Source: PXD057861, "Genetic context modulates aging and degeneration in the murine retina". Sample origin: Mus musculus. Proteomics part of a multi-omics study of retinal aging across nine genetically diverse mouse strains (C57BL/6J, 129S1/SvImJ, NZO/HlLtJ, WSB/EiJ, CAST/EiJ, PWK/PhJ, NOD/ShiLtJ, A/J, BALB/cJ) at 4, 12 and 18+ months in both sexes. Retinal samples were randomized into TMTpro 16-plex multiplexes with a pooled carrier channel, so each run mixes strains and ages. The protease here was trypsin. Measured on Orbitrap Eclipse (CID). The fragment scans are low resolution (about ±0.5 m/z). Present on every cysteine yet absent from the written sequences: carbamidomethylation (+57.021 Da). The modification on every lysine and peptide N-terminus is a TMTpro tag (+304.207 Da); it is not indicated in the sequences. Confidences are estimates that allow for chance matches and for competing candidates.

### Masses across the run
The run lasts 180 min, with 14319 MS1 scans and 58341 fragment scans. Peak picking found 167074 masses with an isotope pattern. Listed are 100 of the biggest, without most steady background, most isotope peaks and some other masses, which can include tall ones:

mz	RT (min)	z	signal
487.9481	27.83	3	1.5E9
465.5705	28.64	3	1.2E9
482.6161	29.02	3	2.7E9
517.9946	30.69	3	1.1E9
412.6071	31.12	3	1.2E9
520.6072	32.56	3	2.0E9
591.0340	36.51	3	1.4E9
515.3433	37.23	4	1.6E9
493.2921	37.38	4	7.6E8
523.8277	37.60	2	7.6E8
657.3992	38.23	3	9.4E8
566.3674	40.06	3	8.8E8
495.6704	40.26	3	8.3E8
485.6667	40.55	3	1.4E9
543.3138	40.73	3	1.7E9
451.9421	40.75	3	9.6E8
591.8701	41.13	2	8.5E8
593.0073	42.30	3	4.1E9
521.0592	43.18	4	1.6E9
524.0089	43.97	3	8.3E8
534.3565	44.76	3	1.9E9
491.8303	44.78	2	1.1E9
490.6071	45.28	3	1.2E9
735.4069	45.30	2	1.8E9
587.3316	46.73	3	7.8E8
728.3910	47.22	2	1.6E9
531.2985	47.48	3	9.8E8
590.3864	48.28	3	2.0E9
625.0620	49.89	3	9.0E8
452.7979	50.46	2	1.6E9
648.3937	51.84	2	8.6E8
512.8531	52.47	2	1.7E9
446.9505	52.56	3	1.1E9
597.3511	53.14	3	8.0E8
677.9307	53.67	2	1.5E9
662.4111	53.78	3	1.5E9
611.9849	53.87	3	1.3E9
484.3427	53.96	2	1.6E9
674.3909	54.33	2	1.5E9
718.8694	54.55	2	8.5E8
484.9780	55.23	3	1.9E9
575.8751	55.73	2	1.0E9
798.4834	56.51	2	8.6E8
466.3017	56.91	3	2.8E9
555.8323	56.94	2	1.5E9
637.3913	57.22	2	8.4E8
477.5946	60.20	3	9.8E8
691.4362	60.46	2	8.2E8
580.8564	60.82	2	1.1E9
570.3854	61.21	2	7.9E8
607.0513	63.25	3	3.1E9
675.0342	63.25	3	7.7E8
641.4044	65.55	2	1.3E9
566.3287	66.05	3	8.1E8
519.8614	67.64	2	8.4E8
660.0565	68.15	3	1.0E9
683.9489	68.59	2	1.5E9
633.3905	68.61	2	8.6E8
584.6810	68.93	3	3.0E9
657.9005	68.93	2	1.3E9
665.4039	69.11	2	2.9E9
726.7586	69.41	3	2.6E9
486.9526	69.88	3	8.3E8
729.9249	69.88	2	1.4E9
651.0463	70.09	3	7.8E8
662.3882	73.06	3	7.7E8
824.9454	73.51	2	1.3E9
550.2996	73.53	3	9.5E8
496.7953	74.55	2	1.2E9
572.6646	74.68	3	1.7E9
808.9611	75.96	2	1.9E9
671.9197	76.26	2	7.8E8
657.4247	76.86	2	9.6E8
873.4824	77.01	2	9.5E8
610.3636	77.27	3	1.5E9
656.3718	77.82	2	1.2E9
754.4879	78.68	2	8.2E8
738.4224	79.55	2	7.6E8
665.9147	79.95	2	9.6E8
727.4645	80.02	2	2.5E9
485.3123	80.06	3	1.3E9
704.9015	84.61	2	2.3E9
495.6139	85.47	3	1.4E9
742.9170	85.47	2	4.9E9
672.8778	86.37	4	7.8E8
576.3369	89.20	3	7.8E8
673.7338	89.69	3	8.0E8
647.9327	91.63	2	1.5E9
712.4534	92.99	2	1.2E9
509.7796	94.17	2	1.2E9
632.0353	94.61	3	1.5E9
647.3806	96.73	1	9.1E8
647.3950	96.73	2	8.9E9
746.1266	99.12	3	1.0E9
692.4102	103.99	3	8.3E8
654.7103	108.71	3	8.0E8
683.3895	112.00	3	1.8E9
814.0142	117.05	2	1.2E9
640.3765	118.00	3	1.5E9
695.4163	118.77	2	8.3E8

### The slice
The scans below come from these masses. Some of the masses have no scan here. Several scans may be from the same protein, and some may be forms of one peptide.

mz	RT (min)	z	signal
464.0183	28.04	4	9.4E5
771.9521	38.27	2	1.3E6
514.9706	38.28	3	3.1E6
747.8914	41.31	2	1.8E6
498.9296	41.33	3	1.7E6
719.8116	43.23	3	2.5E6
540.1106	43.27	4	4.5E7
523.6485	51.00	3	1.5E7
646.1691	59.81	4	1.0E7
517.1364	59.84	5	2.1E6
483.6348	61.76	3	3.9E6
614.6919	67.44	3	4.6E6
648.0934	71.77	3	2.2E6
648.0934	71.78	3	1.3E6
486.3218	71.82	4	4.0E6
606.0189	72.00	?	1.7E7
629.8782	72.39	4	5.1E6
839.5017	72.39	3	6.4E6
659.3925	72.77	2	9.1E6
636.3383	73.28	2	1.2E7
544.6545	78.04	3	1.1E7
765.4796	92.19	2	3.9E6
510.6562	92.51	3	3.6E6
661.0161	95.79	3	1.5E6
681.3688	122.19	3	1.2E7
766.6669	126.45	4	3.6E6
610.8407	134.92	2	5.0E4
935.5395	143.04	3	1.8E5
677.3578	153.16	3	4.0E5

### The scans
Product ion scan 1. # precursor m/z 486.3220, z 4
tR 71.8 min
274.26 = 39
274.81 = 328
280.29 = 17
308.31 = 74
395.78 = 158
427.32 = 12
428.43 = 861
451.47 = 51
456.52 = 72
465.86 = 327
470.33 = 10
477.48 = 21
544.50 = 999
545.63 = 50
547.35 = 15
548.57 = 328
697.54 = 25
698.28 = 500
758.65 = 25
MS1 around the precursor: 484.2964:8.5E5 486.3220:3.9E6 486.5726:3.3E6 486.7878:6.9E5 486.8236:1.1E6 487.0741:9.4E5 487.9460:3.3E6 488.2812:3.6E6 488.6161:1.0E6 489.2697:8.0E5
Fragment annotation: y2(2+) at 274.81, y5(2+) at 428.43, y1 at 451.47, b5(2+) at 544.50, y2 at 548.57, b8(2+) at 698.28, y4 at 758.65
Candidates:
- KGPPVPPLPK [99%]

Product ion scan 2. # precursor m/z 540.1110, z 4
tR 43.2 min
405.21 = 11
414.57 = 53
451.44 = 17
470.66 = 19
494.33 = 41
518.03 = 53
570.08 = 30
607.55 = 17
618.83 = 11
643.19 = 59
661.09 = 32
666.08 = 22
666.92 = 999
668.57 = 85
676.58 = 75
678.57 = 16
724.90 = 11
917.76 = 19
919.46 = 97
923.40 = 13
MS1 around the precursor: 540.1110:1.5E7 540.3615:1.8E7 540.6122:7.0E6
Fragment annotation: b6(3+) at 494.33, b7(3+) at 518.03, b9(3+) at 570.08, y8-18(2+) or y8-17(2+) at 666.92, y7 at 917.76
Candidates:
- AKKPAAAGVK [98%]

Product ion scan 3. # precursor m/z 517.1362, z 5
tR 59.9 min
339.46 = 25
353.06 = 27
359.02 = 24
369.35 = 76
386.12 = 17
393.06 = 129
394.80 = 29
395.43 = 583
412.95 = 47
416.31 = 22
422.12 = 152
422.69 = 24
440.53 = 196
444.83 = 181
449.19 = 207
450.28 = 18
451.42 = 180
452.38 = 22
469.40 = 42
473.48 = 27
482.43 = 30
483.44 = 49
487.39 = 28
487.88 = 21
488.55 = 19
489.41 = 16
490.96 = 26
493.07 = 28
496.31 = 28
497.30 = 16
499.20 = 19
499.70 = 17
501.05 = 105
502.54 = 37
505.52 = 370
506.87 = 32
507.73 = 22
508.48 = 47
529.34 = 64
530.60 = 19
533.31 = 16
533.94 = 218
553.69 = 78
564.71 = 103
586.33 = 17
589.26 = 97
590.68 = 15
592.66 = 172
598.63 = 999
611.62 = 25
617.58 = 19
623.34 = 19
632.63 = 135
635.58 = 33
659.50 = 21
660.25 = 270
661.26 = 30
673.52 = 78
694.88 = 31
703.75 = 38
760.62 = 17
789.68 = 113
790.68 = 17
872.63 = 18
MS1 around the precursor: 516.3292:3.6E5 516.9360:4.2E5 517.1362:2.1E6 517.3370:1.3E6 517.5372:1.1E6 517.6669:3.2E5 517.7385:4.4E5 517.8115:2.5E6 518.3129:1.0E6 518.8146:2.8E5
Fragment annotation: y5(2+) at 395.43, y7(3+) at 440.53, y1 at 451.42, y1 13C at 452.38, y2 at 564.71, b6(2+) at 589.26, b9(3+) at 598.63, b7(2+) at 632.63, y3 at 635.58, y7(2+) at 660.25, y8(2+) at 703.75, y5 at 789.68, y5 13C at 790.68
Candidates:
- SKPLAASPKPGALK [98%]

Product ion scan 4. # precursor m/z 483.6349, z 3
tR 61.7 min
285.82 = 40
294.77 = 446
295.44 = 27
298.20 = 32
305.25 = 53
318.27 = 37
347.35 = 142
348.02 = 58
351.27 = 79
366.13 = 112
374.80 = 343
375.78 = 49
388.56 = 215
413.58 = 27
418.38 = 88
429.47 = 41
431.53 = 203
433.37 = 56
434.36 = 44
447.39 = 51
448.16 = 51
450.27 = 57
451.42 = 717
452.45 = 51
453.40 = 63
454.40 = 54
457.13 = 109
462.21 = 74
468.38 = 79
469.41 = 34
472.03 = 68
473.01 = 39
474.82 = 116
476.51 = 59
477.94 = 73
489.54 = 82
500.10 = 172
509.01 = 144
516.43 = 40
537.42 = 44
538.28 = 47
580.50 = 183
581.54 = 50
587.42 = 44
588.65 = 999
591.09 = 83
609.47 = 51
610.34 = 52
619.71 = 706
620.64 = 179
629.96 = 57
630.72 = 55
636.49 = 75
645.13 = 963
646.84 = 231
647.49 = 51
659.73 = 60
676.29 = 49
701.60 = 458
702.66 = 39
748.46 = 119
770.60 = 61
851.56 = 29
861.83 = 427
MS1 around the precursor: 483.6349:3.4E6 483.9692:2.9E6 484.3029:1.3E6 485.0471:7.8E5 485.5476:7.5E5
Fragment annotation: y3(2+) at 374.80, b1 at 418.38, y4(2+) or b5(2+) at 431.53, y1 at 451.42, y1 13C at 452.45, b2 at 489.54, b6(2+) at 500.10, y2 or b3 at 588.65, b4 at 701.60, b4 13C at 702.66, y3 at 748.46, b5 or y4 at 861.83
Candidates:
- IAVLCHK [98%]

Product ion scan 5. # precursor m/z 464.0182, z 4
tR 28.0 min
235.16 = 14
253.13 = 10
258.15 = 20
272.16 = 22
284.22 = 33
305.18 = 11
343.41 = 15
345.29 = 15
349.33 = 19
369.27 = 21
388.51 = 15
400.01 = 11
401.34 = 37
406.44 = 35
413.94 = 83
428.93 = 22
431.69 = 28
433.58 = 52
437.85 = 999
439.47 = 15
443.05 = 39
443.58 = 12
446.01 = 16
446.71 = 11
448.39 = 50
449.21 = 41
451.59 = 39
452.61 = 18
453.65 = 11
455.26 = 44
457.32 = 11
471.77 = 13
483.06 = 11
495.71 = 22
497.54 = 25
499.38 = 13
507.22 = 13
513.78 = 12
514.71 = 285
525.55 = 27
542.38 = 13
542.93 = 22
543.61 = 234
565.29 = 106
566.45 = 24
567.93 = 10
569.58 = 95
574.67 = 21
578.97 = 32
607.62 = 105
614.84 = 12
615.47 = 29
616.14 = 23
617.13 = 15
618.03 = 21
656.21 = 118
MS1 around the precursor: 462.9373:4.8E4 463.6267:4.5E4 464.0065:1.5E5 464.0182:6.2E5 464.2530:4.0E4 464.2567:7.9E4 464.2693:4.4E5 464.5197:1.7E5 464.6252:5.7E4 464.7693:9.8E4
Fragment annotation: y3 at 369.27, b1 at 406.44, b5(2+) at 413.94, y9(3+) at 437.85, y6(2+) at 514.71, b2 at 543.61, y7(2+) at 578.97, y8(2+) at 607.62, y9(2+) at 656.21
Candidates:
- THPGEPEKPPR [99%]

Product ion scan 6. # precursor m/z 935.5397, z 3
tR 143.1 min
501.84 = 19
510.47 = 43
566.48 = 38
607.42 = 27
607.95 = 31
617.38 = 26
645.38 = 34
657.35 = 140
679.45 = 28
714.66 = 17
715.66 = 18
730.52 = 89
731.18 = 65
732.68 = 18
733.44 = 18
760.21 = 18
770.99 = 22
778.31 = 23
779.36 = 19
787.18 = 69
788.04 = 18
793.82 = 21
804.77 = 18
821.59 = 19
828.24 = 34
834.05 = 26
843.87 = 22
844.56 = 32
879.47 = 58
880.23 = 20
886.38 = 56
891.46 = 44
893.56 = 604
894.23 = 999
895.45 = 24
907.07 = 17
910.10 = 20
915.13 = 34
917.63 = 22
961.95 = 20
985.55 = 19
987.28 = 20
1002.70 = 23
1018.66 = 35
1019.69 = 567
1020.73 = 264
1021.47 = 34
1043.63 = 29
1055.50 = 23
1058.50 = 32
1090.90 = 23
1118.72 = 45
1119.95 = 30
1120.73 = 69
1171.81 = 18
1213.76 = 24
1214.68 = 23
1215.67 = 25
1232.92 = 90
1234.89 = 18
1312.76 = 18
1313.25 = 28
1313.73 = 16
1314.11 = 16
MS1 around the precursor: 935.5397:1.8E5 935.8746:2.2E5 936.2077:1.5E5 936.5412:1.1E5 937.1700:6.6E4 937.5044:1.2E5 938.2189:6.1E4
Fragment annotation: y6(2+) at 510.47, y2 at 566.48, b10(2+) at 657.35, y3 at 679.45, b11(2+) at 730.52, b12(2+) at 787.18, b14(2+) at 893.56, y6 at 1019.69, y6 13C at 1020.73, y7 at 1118.72, b9 at 1213.76, y8 at 1232.92
Candidates:
- NLISPDLGVVFLNVPENLKD [99%]

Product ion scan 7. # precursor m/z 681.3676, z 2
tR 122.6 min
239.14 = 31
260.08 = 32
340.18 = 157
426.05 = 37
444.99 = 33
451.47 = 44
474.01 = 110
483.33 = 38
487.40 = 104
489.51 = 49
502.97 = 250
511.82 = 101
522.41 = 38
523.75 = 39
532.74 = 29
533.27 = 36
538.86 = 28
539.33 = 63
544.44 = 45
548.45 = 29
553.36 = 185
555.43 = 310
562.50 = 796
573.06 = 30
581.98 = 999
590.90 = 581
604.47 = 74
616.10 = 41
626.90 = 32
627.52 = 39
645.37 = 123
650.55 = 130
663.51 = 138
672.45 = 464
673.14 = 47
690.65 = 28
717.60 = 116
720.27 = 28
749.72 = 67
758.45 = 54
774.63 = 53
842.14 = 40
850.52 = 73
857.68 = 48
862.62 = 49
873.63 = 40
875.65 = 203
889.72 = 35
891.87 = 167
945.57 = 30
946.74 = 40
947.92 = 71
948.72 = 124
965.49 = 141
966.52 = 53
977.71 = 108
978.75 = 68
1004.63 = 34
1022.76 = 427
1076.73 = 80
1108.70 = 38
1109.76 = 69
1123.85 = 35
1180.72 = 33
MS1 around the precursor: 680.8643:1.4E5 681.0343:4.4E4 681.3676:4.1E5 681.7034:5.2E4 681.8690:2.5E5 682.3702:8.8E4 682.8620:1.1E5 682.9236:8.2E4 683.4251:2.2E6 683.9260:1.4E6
Fragment annotation: y2 at 239.14, y3 at 340.18, y4 at 487.40, b2 at 489.51, b3 at 604.47, y6 at 645.37, precursor-18(2+) at 672.45, b4 at 717.60, y7 at 758.45, b5 at 774.63, b6-18 at 857.68, y8 at 873.63, b6 at 875.65, b7-18 at 1004.63, b7 at 1022.76, b8 at 1123.85, b9 at 1180.72
Candidates:
- ALDLGTFTGY [99%]

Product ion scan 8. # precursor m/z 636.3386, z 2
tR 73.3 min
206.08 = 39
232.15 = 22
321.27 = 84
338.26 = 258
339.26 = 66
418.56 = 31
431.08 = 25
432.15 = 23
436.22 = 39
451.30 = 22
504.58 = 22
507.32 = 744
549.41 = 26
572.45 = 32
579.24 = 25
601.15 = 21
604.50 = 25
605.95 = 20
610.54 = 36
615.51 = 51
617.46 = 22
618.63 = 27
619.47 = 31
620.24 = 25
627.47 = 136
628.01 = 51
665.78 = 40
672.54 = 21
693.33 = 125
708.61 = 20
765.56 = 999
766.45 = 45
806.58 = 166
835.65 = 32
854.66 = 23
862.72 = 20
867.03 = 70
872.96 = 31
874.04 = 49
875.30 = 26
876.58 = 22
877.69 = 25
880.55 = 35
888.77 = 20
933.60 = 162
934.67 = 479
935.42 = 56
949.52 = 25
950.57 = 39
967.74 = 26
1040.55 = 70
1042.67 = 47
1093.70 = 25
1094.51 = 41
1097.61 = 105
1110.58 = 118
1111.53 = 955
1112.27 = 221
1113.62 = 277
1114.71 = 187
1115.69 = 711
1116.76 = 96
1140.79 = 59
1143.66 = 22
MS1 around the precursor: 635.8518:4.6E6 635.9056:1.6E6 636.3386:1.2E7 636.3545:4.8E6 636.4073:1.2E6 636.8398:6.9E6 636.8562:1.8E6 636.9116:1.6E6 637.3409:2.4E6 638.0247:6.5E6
Fragment annotation: y2-17 at 321.27, y2 at 338.26, b2 at 507.32, precursor-18(2+) at 627.47, b3 at 693.33, y5 at 765.56, y5 13C at 766.45, b4 at 806.58, y6 at 880.55, b5 at 934.67, b6 at 1097.61
Candidates:
- SDWLQYR [99%]

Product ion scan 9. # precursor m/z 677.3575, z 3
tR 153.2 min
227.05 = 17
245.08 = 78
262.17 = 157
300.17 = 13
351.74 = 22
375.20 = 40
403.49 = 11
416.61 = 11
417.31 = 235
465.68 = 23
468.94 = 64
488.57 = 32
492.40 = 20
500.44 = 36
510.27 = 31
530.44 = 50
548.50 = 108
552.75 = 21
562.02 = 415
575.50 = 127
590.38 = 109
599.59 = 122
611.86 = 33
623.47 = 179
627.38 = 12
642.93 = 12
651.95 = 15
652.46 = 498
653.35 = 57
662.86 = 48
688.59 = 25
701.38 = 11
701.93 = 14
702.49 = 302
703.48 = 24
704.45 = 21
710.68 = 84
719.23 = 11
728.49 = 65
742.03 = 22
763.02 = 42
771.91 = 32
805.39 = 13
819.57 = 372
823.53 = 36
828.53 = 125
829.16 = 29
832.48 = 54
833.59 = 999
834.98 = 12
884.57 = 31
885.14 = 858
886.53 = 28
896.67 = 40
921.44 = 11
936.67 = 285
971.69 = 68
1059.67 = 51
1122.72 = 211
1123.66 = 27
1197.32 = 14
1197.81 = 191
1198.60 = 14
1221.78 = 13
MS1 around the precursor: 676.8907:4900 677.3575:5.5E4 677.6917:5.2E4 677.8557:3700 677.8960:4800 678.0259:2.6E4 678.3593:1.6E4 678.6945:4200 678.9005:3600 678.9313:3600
Fragment annotation: y2 at 262.17, y3 at 375.20, b6(2+) at 417.31, y4 at 488.57, b3 at 548.50, y5 at 575.50, y6 at 688.59, b5 at 702.49, b5 13C at 703.48, b12(2+) at 728.49, b13-18(2+) at 763.02, b14-18(2+) at 819.57, b14(2+) at 828.53, b6 at 833.59, b15(2+) at 885.14, y9 at 971.69, b8 at 1059.67, y11 at 1197.81
Candidates:
- GADPGMPEPSVLSLLWG [99%]

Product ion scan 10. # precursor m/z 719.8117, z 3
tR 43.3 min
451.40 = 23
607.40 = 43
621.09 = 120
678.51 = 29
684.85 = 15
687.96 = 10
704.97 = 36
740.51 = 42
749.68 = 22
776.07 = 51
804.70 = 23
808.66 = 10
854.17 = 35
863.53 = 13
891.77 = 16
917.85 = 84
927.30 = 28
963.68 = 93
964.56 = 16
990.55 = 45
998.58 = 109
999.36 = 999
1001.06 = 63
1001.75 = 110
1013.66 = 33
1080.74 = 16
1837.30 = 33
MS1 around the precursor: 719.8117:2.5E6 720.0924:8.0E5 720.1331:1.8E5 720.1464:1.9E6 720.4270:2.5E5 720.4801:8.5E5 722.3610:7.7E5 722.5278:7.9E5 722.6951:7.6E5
Fragment annotation: y1 at 451.40, y3 at 607.40, b3(2+) at 621.09, y4 at 678.51, b5(2+) at 704.97, b6(2+) at 740.51, y5 at 749.68, b7(2+) at 776.07, b8(2+) at 804.70, b2 at 808.66, b9(2+) at 854.17, y7 at 917.85
Candidates:
- AKKPAAAGVK [99%]

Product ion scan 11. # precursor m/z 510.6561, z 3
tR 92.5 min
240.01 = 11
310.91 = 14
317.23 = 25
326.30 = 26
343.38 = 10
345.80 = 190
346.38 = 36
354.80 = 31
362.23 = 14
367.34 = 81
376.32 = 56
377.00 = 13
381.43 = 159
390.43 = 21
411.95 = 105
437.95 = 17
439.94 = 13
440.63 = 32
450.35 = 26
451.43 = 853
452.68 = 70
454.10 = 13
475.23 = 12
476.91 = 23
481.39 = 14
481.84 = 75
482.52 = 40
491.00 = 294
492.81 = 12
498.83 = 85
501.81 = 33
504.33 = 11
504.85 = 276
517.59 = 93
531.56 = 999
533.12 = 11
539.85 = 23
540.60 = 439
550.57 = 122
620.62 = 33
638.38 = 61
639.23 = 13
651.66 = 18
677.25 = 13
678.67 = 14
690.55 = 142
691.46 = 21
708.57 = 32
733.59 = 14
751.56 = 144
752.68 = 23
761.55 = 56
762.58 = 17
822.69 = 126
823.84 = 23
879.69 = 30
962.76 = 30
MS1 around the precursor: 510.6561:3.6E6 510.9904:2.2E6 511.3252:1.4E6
Fragment annotation: y3(2+) at 326.30, y4-18(2+) at 345.80, y4(2+) at 354.80, b4-18(2+) at 367.34, y5-18(2+) at 381.43, y5(2+) at 390.43, b5(2+) at 411.95, b6(2+) at 440.63, y1 at 451.43, precursor-18(3+) at 504.85, b8-18(2+) at 531.56, b8(2+) at 540.60, y2 at 550.57, b3 at 638.38, b3 13C at 639.23, y4-18 at 690.55, y4-18 13C at 691.46, y4 at 708.57, b4 at 751.56, b4 13C at 752.68, y5-18 at 761.55, y5-18 13C at 762.58, b5 at 822.69, b5 13C at 823.84, b6 at 879.69
Candidates:
- VFSIAGTVK [99%]

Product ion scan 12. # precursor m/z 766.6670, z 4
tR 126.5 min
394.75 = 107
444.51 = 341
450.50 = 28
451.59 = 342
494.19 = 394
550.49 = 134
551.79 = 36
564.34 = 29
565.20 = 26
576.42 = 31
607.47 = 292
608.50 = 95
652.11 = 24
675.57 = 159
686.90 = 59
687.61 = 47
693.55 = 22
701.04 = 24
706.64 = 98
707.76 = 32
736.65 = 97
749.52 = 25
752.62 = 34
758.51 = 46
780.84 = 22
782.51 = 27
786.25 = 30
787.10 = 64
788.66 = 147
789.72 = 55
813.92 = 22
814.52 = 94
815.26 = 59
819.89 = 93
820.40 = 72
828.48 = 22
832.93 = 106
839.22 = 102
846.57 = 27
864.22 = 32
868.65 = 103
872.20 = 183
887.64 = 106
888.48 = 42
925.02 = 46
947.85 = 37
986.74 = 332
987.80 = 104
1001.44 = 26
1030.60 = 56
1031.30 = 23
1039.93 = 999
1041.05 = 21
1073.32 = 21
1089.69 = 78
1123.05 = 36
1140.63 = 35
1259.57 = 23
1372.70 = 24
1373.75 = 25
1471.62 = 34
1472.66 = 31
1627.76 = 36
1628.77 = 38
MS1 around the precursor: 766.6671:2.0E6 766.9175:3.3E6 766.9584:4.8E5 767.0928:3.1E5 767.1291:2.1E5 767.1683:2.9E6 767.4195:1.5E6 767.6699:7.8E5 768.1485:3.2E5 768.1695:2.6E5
Fragment annotation: b6(2+) at 444.51, y1 at 451.59, b7(2+) at 494.19, y2 at 550.49, b3 at 576.42, y3 at 607.47, y3 13C at 608.50, b4 at 675.57, y4 at 706.64, y4 13C at 707.76, b13(2+) at 787.10, b5 at 788.66, b5 13C at 789.72, y5 at 819.89, y13(2+) at 846.57, b6 at 887.64, b6 13C at 888.48, y15(2+) at 947.85, b7 at 986.74, y17(2+) at 1039.93
Candidates:
- GDVVLVVPSDSEADQDAGWLVGVK [99%]

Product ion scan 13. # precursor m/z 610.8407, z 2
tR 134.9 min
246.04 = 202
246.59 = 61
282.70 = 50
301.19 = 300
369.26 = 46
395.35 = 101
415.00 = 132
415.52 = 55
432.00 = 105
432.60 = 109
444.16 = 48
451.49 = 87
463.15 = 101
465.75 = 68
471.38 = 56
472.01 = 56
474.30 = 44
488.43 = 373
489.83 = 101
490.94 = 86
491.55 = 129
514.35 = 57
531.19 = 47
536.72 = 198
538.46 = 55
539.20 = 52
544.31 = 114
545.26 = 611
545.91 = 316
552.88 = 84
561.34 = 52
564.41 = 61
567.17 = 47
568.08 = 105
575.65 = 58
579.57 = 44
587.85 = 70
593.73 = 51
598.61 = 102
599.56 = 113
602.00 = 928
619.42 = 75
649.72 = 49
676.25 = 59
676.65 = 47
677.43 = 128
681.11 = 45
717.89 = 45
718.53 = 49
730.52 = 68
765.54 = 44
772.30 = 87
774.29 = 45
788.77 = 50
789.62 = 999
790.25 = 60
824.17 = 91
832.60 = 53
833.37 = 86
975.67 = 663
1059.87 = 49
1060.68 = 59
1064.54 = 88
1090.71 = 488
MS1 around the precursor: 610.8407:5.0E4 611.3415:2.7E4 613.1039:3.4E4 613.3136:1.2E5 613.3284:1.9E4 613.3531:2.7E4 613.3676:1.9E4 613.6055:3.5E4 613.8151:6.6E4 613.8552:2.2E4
Fragment annotation: y2 at 246.04, y3 at 432.00, a1 at 463.15, b1 at 491.55, y4 at 545.26, precursor-18(2+) at 602.00, b2 at 619.42, b3 at 676.25, y6 at 730.52, b4 at 789.62, b5 at 975.67
Candidates:
- WQGLWNI [95%]

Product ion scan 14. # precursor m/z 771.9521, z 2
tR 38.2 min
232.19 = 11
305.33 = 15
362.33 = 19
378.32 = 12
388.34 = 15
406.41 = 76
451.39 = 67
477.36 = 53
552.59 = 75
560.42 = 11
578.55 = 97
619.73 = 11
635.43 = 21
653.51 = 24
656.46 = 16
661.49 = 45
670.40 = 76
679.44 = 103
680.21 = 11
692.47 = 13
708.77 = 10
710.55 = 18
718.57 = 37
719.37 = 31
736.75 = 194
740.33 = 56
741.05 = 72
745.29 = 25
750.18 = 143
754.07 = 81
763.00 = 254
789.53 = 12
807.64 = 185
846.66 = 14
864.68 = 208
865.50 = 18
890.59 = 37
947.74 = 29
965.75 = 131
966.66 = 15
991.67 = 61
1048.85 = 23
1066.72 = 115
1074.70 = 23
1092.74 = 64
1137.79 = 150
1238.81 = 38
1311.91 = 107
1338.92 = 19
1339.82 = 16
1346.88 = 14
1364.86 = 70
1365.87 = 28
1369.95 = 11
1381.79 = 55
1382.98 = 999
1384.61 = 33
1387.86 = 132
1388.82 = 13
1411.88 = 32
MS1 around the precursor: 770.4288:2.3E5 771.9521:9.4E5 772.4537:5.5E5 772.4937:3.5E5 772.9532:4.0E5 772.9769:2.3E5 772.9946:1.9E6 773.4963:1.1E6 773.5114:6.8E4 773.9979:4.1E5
Fragment annotation: b1 at 406.41, y1 at 451.39, b2 at 477.36, y2 at 552.59, b3 at 578.55, y3 at 653.51, b4-18 at 661.49, b4 at 679.44, y4 at 710.55, b5-18 at 718.57, b5 at 736.75, precursor-18(2+) at 763.00, y5 at 807.64, y6-18 at 846.66, y6 at 864.68, y6 13C at 865.50, b7 at 890.59, y7-18 at 947.74, y7 at 965.75, y7 13C at 966.66, b8 at 991.67, y8-18 at 1048.85, y8 at 1066.72, b9-18 at 1074.70, b9 at 1092.74, y9 at 1137.79
Candidates:
- TATTGPGTTK [99%]

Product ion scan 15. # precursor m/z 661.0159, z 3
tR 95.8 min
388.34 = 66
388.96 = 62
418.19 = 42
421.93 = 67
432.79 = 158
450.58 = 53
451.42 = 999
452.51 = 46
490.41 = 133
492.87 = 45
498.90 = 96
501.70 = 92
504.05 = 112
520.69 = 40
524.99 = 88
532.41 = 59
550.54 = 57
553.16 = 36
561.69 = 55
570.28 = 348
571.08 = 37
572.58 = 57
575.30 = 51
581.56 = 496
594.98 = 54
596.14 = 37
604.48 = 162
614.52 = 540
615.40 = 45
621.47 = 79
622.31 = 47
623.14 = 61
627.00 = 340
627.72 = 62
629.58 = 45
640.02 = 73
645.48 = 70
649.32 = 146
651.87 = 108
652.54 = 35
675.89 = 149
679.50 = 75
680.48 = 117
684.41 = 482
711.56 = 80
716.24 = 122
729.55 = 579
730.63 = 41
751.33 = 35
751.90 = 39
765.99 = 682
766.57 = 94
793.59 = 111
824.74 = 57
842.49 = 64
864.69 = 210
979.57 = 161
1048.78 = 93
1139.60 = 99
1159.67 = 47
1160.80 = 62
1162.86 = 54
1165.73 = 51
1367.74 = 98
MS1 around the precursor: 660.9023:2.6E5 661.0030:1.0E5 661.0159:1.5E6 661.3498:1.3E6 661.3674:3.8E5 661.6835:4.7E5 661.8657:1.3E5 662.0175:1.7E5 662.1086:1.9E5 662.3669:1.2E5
Fragment annotation: y4(2+) at 421.93, b5(2+) at 432.79, y1 at 451.42, y1 13C at 452.51, b6(2+) at 490.41, y5-18(2+) at 492.87, y5(2+) at 501.70, b2 at 532.41, b7(2+) at 570.28, y7(2+) at 594.98, y2 at 614.52, y2 13C at 615.40, b8(2+) at 627.00, y8(2+) at 651.87, b3 at 679.50, b9(2+) at 684.41, y3-18 at 711.56, y3 at 729.55, y3 13C at 730.63, b10(2+) at 765.99, b4 at 793.59, y4 at 842.49, b5 at 864.69, b6 at 979.57, b7 at 1139.60, b9 at 1367.74
Candidates:
- LNFNADCLDYK [99%]

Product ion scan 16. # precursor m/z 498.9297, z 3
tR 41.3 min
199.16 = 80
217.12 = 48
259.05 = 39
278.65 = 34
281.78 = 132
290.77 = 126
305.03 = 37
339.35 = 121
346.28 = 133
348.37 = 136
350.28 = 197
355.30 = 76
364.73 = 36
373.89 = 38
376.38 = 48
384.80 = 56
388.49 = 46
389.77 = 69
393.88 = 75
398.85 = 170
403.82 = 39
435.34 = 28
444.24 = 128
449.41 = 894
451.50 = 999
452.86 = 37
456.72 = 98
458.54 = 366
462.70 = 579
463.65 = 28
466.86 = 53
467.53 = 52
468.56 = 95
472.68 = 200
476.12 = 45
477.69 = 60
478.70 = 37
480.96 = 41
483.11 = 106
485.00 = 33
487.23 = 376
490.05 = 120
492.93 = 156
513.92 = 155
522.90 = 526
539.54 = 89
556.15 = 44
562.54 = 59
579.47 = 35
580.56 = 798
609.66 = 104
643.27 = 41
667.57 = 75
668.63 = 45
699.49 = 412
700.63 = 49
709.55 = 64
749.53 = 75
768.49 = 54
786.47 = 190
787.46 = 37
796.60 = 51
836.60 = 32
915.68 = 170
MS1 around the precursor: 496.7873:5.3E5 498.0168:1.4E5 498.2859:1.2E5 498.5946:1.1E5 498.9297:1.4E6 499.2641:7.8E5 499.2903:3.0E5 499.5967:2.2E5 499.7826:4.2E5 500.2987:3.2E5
Fragment annotation: y2(2+) at 290.77, a1 at 348.37, b3(2+) at 350.28, b1 at 376.38, b4(2+) at 393.88, y4(2+) at 398.85, b5-18(2+) at 449.41, y1 at 451.50, b5(2+) at 458.54, b6-18(2+) at 513.92, b6(2+) at 522.90, b2 at 539.54, y2-18 at 562.54, y2 at 580.56, b3 at 699.49, b3 13C at 700.63, y3 at 709.55, b4-18 at 768.49, b4 at 786.47, b4 13C at 787.46, y4 at 796.60, b5 at 915.68
Candidates:
- AYCSEEK [99%]

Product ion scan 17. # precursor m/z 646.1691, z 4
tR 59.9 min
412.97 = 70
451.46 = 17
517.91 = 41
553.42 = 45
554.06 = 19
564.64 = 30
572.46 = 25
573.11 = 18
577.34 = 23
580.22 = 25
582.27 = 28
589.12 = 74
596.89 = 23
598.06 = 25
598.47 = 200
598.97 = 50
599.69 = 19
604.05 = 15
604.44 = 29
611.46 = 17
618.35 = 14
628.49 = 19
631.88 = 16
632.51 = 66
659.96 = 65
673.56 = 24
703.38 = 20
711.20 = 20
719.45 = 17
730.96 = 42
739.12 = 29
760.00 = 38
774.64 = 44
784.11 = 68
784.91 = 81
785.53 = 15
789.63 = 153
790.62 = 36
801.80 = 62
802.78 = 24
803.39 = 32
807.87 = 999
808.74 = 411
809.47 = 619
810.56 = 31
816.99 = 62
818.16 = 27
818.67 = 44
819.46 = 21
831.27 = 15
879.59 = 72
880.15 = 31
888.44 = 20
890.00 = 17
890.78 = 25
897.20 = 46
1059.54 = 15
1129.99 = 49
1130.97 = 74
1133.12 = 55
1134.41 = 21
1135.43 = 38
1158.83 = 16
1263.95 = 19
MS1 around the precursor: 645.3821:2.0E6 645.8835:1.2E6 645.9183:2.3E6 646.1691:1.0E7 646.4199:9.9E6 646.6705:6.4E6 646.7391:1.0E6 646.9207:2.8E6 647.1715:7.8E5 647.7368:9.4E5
Same neutral mass as scan 3, at another charge and at about the same time. The peaks in common include scan 3's b7(2+), b9(3+), y5 and y7(2+).
Fragment annotation: b9(3+) at 598.47, b7(2+) at 632.51, y7(2+) at 659.96, y9(2+) at 739.12, y10(2+) at 774.64, y5 at 789.63, y5 13C at 790.62, y12(2+) at 879.59, b9(2+) at 897.20
Candidates:
- SKPLAASPKPGALK [99%]

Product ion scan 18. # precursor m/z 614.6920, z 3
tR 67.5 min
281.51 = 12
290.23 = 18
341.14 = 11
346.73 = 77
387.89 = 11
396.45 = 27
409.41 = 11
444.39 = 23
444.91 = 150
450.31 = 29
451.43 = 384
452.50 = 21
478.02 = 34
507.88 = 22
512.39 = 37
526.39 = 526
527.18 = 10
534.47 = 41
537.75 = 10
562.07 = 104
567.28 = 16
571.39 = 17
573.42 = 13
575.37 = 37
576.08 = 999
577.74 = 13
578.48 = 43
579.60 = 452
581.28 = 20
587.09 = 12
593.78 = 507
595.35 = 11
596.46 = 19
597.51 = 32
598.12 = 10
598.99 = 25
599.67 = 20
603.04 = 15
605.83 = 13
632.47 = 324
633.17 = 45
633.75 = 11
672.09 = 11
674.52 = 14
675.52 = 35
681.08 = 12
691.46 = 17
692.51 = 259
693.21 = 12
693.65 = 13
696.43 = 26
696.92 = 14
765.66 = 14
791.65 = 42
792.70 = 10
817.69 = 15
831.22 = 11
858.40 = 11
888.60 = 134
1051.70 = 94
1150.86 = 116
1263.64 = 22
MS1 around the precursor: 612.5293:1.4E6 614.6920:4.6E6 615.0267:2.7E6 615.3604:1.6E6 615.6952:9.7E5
Fragment annotation: y4(2+) at 396.45, b6(2+) at 444.91, y1 at 451.43, y1 13C at 452.50, y5(2+) at 478.02, b7(2+) at 526.39, b2 at 534.47, b8(2+) at 576.08, y2 at 579.60, y8-18(2+) at 597.51, b9(2+) at 632.47, y3-17 at 675.52, y3 at 692.51, b10(2+) at 696.43, y4 at 791.65, y4 13C at 792.70, b6 at 888.60, b7 at 1051.70, b8 at 1150.86
Candidates:
- TQPGEAYVIQK [99%]

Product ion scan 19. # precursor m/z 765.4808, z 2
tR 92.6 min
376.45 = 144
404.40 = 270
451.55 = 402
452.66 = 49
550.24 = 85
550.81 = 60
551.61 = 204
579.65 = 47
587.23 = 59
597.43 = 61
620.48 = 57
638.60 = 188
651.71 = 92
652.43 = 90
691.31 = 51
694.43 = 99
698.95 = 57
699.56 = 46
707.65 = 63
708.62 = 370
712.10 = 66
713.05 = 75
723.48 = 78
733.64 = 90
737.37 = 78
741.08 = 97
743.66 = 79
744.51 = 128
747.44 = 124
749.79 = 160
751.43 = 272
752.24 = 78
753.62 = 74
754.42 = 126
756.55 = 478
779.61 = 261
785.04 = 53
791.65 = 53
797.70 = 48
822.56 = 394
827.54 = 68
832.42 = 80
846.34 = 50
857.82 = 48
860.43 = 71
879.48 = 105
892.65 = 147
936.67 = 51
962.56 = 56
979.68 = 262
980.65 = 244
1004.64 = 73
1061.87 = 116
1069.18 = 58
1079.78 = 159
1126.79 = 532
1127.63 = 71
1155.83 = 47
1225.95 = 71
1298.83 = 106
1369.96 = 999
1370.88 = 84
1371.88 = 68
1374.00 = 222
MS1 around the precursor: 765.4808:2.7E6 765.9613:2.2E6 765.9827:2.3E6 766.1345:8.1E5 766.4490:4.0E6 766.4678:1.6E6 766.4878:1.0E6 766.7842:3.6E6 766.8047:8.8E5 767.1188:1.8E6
Same neutral mass as scan 11, at another charge and at about the same time. The peaks in common include scan 11's b3, b4, b5, y1 and y4.
Fragment annotation: a1 at 376.45, b1 at 404.40, y1 at 451.55, y1 13C at 452.66, b2 at 551.61, b3-18 at 620.48, b3 at 638.60, y3 at 651.71, y4 at 708.62, b4-18 at 733.64, b4 at 751.43, b4 13C at 752.24, precursor-18(2+) at 756.55, y5 at 779.61, b5 at 822.56, y6 at 892.65, y7 at 979.68, b8 at 1079.78, y8 at 1126.79, y8 13C at 1127.63
Candidates:
- VFSIAGTVK [99%]

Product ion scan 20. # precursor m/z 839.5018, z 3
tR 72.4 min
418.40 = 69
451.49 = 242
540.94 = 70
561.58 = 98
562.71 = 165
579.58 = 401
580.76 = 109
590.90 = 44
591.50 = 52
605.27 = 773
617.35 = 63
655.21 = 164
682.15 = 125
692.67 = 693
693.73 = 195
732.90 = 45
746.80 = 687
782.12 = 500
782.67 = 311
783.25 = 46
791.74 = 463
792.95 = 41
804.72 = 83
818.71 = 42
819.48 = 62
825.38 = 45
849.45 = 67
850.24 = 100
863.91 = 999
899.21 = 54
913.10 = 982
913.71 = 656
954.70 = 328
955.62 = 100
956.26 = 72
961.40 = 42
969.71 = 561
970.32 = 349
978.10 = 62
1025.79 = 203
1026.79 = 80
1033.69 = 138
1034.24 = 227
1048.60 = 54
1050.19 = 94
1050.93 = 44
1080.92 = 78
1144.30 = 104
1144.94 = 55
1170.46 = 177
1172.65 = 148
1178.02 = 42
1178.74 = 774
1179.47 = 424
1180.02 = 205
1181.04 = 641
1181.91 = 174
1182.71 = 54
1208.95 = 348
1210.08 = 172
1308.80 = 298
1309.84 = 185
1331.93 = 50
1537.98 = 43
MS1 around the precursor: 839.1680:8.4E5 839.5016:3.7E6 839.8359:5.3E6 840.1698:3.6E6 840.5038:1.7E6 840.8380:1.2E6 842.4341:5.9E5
Compared with scan 18, this peptide measures about 674.43 Da heavier. Shared peaks include that scan's y1, y2, y3 and y4. Shifted by that mass, divided by the ion's charge: that scan's b2 to 1208.95 (b5 here), b6(2+) to 782.12 (b9(2+) here), b7(2+) to 863.91 (b10(2+) here), b8(2+) to 913.10 (b11(2+) here), b9(2+) to 969.71 (b12(2+) here).
Fragment annotation: b1 at 418.40, y1 at 451.49, b4(2+) at 540.94, y2-18 at 561.58, y2 at 579.58, y2 13C at 580.76, b5(2+) at 605.27, y9(2+) at 655.21, b7(2+) at 682.15, y3 at 692.67, y3 13C at 693.73, b8(2+) at 746.80, b9(2+) at 782.12, y4 at 791.74, b10(2+) at 863.91, b11(2+) at 913.10, y5 at 954.70, y5 13C at 955.62, b12(2+) at 969.71, y6 at 1025.79, y6 13C at 1026.79, b13(2+) at 1033.69, y13(2+) at 1050.19, b4 at 1080.92, b5 at 1208.95, b5 13C at 1210.08, y9 at 1308.80, y9 13C at 1309.84, y11 at 1537.98
Candidates:
- LKETQPGEAYVIQK [99%]

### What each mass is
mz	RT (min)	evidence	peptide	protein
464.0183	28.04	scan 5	THPGEPEKPPR	Myef2
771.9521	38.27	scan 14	TATTGPGTTK	a variant or close relative of Map1b
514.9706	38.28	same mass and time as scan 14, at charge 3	TATTGPGTTK	a variant or close relative of Map1b
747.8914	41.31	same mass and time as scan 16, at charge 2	AYCSEEK	Map1b
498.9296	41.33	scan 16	AYCSEEK	Map1b
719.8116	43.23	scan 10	AKKPAAAGVK	H1-5
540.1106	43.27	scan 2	AKKPAAAGVK	H1-5
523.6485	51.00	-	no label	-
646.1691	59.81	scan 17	SKPLAASPKPGALK	Map1b
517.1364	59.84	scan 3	SKPLAASPKPGALK	Map1b
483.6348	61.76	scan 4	IAVLCHK	Amph
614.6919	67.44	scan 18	TQPGEAYVIQK	Map1b
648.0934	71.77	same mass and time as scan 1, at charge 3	KGPPVPPLPK	Amph
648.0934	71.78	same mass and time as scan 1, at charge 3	KGPPVPPLPK	Amph
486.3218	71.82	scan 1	KGPPVPPLPK	Amph
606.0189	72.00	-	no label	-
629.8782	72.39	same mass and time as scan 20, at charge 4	LKETQPGEAYVIQK	Map1b
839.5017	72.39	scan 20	LKETQPGEAYVIQK	Map1b
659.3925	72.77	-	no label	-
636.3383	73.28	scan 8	SDWLQYR	Amph
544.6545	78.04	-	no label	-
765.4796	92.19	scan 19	VFSIAGTVK	Myef2
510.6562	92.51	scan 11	VFSIAGTVK	Myef2
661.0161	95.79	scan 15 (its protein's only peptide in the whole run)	LNFNADCLDYK	Otx2 (rests on one peptide)
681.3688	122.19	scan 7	ALDLGTFTGY	Comtd1
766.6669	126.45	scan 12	GDVVLVVPSDSEADQDAGWLVGVK	Amph
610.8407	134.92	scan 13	WQGLWNI	Ptdss2
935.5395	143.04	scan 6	NLISPDLGVVFLNVPENLKD	Map1b
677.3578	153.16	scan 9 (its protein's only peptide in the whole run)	GADPGMPEPSVLSLLWG	Tomm7 (rests on one peptide)

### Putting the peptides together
- Scans 1, 4, 8 and 12: 4 peptides of Amphiphysin (Amph, Q7TQF7). These scans cover residues 220-226, 299-308, 637-660 and 662-668 of its 686 residues.
- Scans 3, 6, 14, 16, 17, 18 and 20: 6 peptides of Microtubule-associated protein 1B (Map1b, P14873) or of its close relatives.
- Scans 5, 11 and 19: 2 peptides of Myelin expression factor 2 (Myef2, Q8C854). These scans cover residues 27-37 and 243-251 of its 591 residues.